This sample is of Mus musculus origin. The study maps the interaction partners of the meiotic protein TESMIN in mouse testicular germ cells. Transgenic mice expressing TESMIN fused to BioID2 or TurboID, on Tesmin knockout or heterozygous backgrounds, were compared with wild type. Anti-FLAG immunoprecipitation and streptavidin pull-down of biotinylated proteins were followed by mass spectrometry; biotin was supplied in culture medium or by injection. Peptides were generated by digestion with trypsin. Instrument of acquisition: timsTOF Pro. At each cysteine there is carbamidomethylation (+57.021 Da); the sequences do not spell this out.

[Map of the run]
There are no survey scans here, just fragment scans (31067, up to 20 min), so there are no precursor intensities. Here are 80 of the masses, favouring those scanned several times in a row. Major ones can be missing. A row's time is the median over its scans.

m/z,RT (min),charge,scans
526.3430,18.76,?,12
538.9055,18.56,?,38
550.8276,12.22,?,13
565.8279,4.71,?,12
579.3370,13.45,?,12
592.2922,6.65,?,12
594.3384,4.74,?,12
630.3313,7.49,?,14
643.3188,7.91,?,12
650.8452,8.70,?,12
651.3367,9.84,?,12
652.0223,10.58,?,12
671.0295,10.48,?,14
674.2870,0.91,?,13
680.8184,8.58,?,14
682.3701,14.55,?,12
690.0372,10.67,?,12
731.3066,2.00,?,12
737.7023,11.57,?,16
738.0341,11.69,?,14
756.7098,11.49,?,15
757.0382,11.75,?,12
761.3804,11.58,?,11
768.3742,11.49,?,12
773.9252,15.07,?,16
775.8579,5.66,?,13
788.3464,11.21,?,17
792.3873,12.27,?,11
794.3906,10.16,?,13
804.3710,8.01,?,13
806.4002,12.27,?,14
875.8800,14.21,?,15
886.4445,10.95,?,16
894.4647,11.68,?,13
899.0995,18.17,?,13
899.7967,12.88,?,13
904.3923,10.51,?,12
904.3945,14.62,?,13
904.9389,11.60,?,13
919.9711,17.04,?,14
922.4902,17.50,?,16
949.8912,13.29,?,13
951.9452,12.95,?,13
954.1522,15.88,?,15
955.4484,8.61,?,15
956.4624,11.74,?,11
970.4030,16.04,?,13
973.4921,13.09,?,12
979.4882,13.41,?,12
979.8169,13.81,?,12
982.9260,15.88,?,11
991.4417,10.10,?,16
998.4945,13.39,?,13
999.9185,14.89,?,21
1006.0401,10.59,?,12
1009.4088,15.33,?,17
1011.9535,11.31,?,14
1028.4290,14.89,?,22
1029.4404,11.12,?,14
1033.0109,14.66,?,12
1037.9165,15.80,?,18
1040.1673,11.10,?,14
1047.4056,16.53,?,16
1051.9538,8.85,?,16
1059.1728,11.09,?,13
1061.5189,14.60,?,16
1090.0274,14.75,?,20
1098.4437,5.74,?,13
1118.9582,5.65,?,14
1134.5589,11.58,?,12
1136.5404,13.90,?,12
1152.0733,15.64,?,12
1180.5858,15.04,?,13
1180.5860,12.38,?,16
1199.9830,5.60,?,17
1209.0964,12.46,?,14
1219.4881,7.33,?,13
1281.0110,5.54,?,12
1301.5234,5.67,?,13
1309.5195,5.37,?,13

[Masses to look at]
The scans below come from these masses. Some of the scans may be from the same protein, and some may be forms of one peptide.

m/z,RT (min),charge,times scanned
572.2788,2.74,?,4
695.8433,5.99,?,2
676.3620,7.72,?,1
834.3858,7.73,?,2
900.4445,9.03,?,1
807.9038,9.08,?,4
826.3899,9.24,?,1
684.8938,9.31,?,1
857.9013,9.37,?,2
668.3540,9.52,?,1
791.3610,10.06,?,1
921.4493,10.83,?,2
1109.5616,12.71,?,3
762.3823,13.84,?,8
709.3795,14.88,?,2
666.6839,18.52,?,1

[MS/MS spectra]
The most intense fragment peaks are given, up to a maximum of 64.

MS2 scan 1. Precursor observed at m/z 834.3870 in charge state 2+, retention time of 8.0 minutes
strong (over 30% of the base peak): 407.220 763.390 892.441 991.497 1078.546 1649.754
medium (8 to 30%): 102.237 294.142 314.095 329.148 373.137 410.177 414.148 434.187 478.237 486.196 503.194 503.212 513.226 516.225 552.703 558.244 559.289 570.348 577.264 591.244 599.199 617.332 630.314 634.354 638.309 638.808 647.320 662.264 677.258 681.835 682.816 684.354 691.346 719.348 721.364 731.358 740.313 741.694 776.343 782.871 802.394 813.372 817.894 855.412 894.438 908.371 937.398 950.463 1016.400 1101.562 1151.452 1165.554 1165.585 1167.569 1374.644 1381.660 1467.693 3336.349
Peak labels: y5 = 634.35, y6 +E = 763.39, y7 +E = 892.44, y8 +V = 991.50, y9 +S = 1078.55, y10 +S = 1165.59, y11^2 +Q = 647.32, y13 +SS = 1467.69, b5 = 503.21, b8 +SSV = 776.34, b13 = 1374.64, y5-17 = 617.33, y11-18^2 = 638.31, y11-17^2 = 638.81, y12-18^2 = 681.84, b10-18 = 1016.40, p-64^2 = 802.39, EEN internal = 373.14
Interpretation: AESSQSSVEENLLM[Oxidation]K [99%]

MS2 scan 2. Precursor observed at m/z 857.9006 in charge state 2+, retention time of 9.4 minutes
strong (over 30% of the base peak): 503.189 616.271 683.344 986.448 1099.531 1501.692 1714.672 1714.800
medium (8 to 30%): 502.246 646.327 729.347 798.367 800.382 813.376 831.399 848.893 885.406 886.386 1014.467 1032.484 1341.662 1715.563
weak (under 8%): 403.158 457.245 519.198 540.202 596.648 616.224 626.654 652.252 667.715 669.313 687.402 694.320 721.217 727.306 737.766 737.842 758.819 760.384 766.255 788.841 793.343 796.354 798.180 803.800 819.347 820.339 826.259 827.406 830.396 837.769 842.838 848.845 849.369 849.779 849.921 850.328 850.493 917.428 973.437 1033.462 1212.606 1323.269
Peak labels: y5 = 457.25, y7 +PE = 683.34, y8 +D = 798.37, y9 +S = 885.41, y10 +T = 986.45, y11 +L = 1099.53, y12 +I = 1212.61, y13 +E = 1341.66, y14 +C = 1501.69, b4 = 503.19, b5 +I = 616.27, b6 +L = 729.35, b7 +T = 830.40, b8 +S = 917.43, b9 +D = 1032.48, b7-17 = 813.38, b9-18 = 1014.47, p-18^2 = 848.89, p = 1714.80
Interpretation: NVCEILTSDPEGGPAR [99%]

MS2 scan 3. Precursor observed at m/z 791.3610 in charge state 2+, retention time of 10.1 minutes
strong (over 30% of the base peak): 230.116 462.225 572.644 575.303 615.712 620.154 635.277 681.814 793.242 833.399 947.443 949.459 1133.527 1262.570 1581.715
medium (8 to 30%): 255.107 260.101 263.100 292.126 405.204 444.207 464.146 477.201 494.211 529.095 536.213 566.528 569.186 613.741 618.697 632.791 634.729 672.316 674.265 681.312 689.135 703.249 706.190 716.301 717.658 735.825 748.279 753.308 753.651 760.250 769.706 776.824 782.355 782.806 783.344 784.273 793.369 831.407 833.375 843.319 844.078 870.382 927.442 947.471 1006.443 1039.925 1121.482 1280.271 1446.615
Peak labels: y3 +ETR = 405.20, y4 +G = 462.23, y7 +EEI = 833.40, y8 +N = 947.44, y9 +W = 1133.53, y10 +E = 1262.57, y11^2 +V = 681.31, b5 = 635.28, y11-18^2 = 672.32, p-18^2 = 782.36, p = 1581.72, y11^2+i = 681.81
Interpretation: GYVEWNEEIGETR [99%]

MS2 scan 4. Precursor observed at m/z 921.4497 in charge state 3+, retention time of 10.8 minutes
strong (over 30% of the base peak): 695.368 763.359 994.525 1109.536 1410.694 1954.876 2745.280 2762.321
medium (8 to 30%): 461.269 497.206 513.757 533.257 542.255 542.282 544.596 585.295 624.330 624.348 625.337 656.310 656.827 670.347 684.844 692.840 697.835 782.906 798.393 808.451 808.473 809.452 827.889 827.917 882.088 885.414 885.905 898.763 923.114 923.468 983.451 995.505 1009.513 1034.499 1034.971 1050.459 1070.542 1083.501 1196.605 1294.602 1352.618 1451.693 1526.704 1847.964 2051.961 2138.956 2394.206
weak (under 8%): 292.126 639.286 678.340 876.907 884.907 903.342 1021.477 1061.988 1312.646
Peak labels: y4 = 461.27, y5 +Y = 624.33, y6 +A = 695.37, y7 +I = 808.45, y8 +D = 923.47, y9 +A = 994.53, y10 +D = 1109.54, y12 +DQ = 1352.62, y13 +V = 1451.69, b5 = 542.28, b6 +Q = 670.35, b7 +Q = 798.39, b9^2 +NN = 513.76, b10 +G = 1083.50, b10^2 = 542.26, b11 +L = 1196.61, b12^2 +D = 656.31, b13 +V = 1410.69, b14^2 +D = 763.36, b16^2 +QD = 884.91, b18 +AD = 1954.88, b19^2 +I = 1034.50, b20 +A = 2138.96, y6-17 = 678.34, b10-18^2 = 533.26, b12-17 = 1294.60, p = 2762.32
Interpretation: KGQVEQQNNGLDVDQDADIAYNSLK [90%]

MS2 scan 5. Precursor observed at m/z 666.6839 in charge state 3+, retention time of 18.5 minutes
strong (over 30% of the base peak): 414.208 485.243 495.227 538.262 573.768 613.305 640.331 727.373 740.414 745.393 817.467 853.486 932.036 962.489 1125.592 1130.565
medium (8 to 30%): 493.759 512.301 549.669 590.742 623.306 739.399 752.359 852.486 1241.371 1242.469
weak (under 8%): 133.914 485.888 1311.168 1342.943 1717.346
Peak labels: y5 = 640.33, y6 +V = 739.40, y7 +I = 852.49, y9 +SW = 1125.59, b3 +HIY = 414.21, b4 +A = 485.24, b5 +Q = 613.31, y5-17 = 623.31
Interpretation: HIYAQLFSWIVEHINK [90%]

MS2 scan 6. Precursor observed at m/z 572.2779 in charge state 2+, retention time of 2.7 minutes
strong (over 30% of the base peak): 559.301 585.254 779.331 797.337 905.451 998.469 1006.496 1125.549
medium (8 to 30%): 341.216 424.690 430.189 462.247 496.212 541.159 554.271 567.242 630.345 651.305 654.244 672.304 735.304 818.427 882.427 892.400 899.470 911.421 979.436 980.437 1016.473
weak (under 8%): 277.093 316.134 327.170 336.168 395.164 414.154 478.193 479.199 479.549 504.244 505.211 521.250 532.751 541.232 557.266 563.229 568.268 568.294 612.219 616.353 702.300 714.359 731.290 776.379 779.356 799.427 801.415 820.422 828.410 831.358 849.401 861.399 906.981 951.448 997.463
Peak labels: y4 = 462.25, y5 +P = 559.30, y6 +A = 630.35, y8 +ST = 818.43, y9 +S = 905.45, y10 +T = 1006.50, b6 = 585.25, b8 +PD = 797.34, b10 +LS = 997.46, y7-17 = 714.36, b4-18 = 395.16, b5-18 = 496.21, b6-18 = 567.24, b8-18 = 779.33, b9-18 = 892.40, b10-18 = 979.44, a6 = 557.27
Interpretation: HTSSTAPDLSK [99%]

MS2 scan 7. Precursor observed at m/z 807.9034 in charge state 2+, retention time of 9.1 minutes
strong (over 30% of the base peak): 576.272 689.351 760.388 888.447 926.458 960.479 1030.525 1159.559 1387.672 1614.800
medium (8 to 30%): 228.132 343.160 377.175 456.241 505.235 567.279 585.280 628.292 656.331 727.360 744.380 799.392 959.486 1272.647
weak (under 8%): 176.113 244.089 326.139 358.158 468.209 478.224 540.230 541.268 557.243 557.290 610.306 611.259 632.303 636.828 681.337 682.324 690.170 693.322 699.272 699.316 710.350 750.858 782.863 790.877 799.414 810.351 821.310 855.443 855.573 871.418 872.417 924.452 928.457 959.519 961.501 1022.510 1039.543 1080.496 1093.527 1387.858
Peak labels: y3 +SDR = 377.18, y4 +Q = 505.24, y5 +A = 576.27, y6 +L = 689.35, y7 +A = 760.39, y8 +Q = 888.45, y9 +A = 959.49, y10 +A = 1030.53, y11 +E = 1159.56, y12 +L = 1272.65, y12^2 = 636.83, y13 +D = 1387.67, b2 +VQ = 228.13, b3 +D = 343.16, b4 +L = 456.24, b5 +E = 585.28, b6 +A = 656.33, b7 +A = 727.36, b9 +QA = 926.46, b10 +L = 1039.54, y8-17 = 871.42, b3-17 = 326.14, b5-18 = 567.28, b10-17 = 1022.51, a5 = 557.29, p-17^2 = 799.39, p = 1614.80, DLE internal = 358.16
Interpretation: VQDLEAAQALAQSDR [99%]

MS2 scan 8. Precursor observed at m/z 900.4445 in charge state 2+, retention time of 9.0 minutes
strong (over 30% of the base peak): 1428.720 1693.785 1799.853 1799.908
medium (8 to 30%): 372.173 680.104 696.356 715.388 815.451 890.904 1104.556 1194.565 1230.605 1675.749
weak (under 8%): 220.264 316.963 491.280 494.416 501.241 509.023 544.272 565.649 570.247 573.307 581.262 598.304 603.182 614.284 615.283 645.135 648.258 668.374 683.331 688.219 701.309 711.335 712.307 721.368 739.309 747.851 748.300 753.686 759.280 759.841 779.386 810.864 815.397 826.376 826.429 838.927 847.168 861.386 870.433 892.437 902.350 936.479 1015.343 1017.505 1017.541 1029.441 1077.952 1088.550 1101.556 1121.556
Peak labels: y5 = 491.28, y8 +PQV = 815.45, y10 +DS = 1017.51, y11 +S = 1104.56, y14 +PQV = 1428.72, y15^2 +E = 779.39, b3 +ELE = 372.17, b6 +PQV = 696.36, y11-17^2 = 544.27
Interpretation: ELEPQVSDSPQVSSLGK [90%]

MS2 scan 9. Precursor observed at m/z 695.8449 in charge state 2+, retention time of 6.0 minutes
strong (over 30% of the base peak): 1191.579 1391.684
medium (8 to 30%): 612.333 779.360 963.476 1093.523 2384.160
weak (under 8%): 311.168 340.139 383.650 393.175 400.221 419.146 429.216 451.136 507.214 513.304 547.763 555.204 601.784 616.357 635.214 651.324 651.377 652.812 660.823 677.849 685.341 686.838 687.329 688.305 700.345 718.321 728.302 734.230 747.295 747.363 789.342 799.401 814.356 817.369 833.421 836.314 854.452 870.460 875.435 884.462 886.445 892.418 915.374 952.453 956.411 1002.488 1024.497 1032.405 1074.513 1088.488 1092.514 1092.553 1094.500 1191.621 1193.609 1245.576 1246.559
Peak labels: y3 +MDK = 393.18, y6 +KEE = 779.36, y8 +AL = 963.48, y9 +E = 1092.51, y10 +V = 1191.58, b6 = 612.33, y9-18 = 1074.51, y11-18^2 = 651.32, p-18^2 = 686.84, p-17^2 = 687.33
Interpretation: AQVEALKEEMDK [90%]

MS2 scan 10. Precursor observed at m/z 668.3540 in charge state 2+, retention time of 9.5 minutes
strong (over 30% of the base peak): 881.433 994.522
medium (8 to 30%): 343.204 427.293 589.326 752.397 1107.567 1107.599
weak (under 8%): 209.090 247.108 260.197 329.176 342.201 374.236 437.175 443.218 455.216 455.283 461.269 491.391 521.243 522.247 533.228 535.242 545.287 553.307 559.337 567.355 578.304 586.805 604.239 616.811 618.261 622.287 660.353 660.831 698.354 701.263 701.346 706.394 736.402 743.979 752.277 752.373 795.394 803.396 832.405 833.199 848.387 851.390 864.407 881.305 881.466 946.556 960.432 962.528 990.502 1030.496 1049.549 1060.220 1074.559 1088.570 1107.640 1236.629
Peak labels: y2 +IK = 260.20, y3 +N = 374.24, y4 +S = 461.27, y5 +Q = 589.33, y6 +Y = 752.40, y7 +E = 881.43, y8 +I = 994.52, y9 +L = 1107.60, y10 +E = 1236.63, b3 +VEL = 342.20, b4 +I = 455.28, y7-17 = 864.41, a4 = 427.29
Interpretation: VELIEYQSNIK [99%]

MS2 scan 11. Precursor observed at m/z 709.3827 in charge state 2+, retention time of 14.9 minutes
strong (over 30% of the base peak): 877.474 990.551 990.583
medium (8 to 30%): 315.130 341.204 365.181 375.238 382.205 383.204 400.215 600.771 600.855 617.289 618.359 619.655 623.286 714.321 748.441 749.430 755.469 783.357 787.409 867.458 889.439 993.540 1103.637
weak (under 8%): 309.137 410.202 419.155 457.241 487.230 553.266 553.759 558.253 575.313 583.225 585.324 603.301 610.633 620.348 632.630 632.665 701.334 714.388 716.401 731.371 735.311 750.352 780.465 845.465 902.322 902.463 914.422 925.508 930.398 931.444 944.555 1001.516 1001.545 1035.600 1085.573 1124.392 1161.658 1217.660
Peak labels: y6 = 748.44, y7 +E = 877.47, y8 +I = 990.55, y9 +I = 1103.64, y10 +N = 1217.66, b3 +EAN = 315.13, b8 = 931.44, b4-18 = 410.20, b8-17 = 914.42
Interpretation: EANIIENFLVQK [90%]

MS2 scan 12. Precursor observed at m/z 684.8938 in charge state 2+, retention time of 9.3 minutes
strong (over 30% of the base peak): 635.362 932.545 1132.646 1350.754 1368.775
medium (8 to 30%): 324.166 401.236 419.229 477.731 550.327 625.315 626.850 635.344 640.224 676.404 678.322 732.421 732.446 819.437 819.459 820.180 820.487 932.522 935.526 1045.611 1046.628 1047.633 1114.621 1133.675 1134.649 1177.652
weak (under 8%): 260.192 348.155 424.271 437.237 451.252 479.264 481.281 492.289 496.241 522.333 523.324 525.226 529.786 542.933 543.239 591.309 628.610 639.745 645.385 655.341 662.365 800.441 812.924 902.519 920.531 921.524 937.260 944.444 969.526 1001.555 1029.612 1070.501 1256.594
Peak labels: y2 +IK = 260.19, y6 = 645.39, y7 +S = 732.42, y8 +S = 819.46, y9 +L = 932.55, y10 +L = 1045.61, y10^2 = 523.32, y11 +S = 1132.65, y12^2 +H = 635.36, b3 +VHS = 324.17, b5 +LL = 550.33, y11-18 = 1114.62, y12-17^2 = 626.85, b9-18 = 920.53, a5 = 522.33, p = 1368.78, SLLS internal = 401.24
Interpretation: VHSLLSSTINGIK [99%]

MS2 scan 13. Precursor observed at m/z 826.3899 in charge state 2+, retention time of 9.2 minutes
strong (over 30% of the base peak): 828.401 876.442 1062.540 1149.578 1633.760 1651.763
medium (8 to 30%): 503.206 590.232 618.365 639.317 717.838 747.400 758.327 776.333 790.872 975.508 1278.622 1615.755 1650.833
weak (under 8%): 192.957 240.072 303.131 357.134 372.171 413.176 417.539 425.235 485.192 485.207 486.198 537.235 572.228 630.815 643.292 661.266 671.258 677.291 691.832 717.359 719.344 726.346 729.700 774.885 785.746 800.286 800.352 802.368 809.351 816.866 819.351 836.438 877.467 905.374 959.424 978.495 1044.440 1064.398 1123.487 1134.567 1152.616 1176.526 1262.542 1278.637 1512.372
Relative to scan 1, this peptide measures about 15.99 Da lighter. Recurring here: that scan's b5 and b8. Moved by the same mass: scan 1's y5 to 618.37, y6 to 747.40, y7 to 876.44, y8 to 975.51, y9 to 1062.54.
Peak labels: y5 = 618.37, y6 +E = 747.40, y7 +E = 876.44, y8 +V = 975.51, y9 +S = 1062.54, y10 +S = 1149.58, y11^2 +Q = 639.32, y13^2 +SS = 726.35, y14^2 +E = 790.87, b5 = 503.21, b6 +S = 590.23, b8 +SV = 776.33, b9 +E = 905.37, y13-17^2 = 717.84, b4-18 = 357.13, b5-18 = 485.19, b6-18 = 572.23, b8-18 = 758.33, p = 1651.76
Interpretation: AESSQSSVEENLLMK [99%]

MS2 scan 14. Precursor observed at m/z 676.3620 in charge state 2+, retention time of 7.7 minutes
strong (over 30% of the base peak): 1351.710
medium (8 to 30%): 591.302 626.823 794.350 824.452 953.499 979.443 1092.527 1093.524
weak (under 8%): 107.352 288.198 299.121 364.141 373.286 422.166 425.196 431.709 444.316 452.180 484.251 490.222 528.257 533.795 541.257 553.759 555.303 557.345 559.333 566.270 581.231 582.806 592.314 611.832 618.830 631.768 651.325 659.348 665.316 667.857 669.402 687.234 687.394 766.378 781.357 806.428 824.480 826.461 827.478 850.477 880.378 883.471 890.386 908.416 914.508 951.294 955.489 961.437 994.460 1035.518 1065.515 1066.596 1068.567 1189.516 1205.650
Peak labels: y3 +LLK = 373.29, y4 +A = 444.32, y6 +EN = 687.39, y7 +H = 824.45, y8 +E = 953.50, y9 +L = 1066.60, y9^2 = 533.80, y10^2 +D = 591.30, y11^2 +A = 626.82, b5 = 528.26, b6 +H = 665.32, b7 +E = 794.35, b8 +N = 908.42, b9 +A = 979.44, b9^2 = 490.22, b10 +L = 1092.53, y6-18 = 669.40, y10-17^2 = 582.81, b8-18 = 890.39, b9-18 = 961.44, p-17^2 = 667.86, p = 1351.71
Interpretation: VADLEHENALLK [99%]

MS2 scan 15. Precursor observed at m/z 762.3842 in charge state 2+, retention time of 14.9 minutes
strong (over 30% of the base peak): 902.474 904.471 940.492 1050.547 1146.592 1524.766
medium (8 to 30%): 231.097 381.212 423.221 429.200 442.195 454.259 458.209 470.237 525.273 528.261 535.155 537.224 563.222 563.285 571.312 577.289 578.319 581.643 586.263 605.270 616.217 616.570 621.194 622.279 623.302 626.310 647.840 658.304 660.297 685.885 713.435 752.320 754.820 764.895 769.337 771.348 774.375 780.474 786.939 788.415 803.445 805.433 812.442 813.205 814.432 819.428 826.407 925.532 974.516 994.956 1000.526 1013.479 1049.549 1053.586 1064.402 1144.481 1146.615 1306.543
Peak labels: y7 = 805.43, y8 +P = 902.47, y9 +F = 1049.55, y9^2 = 525.27, y10 +P = 1146.62, b2 +ET = 231.10, b5 +FPF = 622.28, y7-17 = 788.42
Interpretation: ETFPFPTTLDIDK [90%]

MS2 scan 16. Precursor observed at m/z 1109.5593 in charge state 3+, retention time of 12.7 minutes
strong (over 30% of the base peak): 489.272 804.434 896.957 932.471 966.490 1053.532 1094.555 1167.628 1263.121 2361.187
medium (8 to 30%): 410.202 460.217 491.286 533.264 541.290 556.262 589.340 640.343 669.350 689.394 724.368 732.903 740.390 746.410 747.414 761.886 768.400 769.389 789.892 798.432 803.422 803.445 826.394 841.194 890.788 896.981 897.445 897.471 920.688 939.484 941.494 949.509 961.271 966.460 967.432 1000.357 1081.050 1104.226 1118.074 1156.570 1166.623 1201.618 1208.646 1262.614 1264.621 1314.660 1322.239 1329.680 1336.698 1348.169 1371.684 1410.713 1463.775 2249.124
Peak labels: y5 = 489.27, y7 +TV = 689.39, y8 +G = 746.41, y9 +G = 803.45, y10 +Y = 966.49, y11 +Q = 1094.56, y14 +QQL = 1463.78, y16^2 +AA = 803.42, y21^2 = 1081.05, y23^2 +QI = 1201.62, y25^2 +QQ = 1329.68, b5 = 541.29, b6 +Q = 669.35, b9 +QQQ = 1053.53, b10 +I = 1166.62, b21 = 2361.19, b10+i = 1167.63
Interpretation: ITPTQQQQQIQLDAQAAQQLQYGGTVGTVGR [90%]

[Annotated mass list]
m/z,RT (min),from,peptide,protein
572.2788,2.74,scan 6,HTSSTAPDLSK,Speer1d
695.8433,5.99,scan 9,AQVEALKEEMDK,Myo5b
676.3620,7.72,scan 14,VADLEHENALLK,Myo5b
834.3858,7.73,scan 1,AESSQSSVEENLLM[Oxidation]K,Myo5b
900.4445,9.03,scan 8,ELEPQVSDSPQVSSLGK,Tex12
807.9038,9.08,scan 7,VQDLEAAQALAQSDR,Myo5b
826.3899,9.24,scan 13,AESSQSSVEENLLMK,Myo5b
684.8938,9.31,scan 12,VHSLLSSTINGIK,Myo5b
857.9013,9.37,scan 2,NVCEILTSDPEGGPAR,Ropn1l
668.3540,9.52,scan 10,VELIEYQSNIK,Shcbp1l
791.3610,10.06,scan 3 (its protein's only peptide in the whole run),GYVEWNEEIGETR,Arrdc5 (rests on one peptide)
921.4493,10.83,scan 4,KGQVEQQNNGLDVDQDADIAYNSLK,Myo5b
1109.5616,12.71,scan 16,ITPTQQQQQIQLDAQAAQQLQYGGTVGTVGR,Tollip
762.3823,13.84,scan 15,ETFPFPTTLDIDK,Small membrane A-kinase anchor protein (Q9CPS8)
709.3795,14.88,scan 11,EANIIENFLVQK,Tex12
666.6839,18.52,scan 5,HIYAQLFSWIVEHINK,Myo5b

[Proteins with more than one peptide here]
- Scans 1, 4, 5, 7, 9, 12, 13 and 14: 7 peptides of Unconventional myosin-Vb (Myo5b, P21271). These scans cover residues 407-422, 1018-1029, 1045-1059, 1173-1197, 1333-1344, 1404-1418 and 1491-1503 of its 1818 residues.
- Scans 8 and 11: 2 peptides of Testis-expressed protein 12 (Tex12, Q9CR81). These scans cover residues 19-35 and 95-106 of its 123 residues.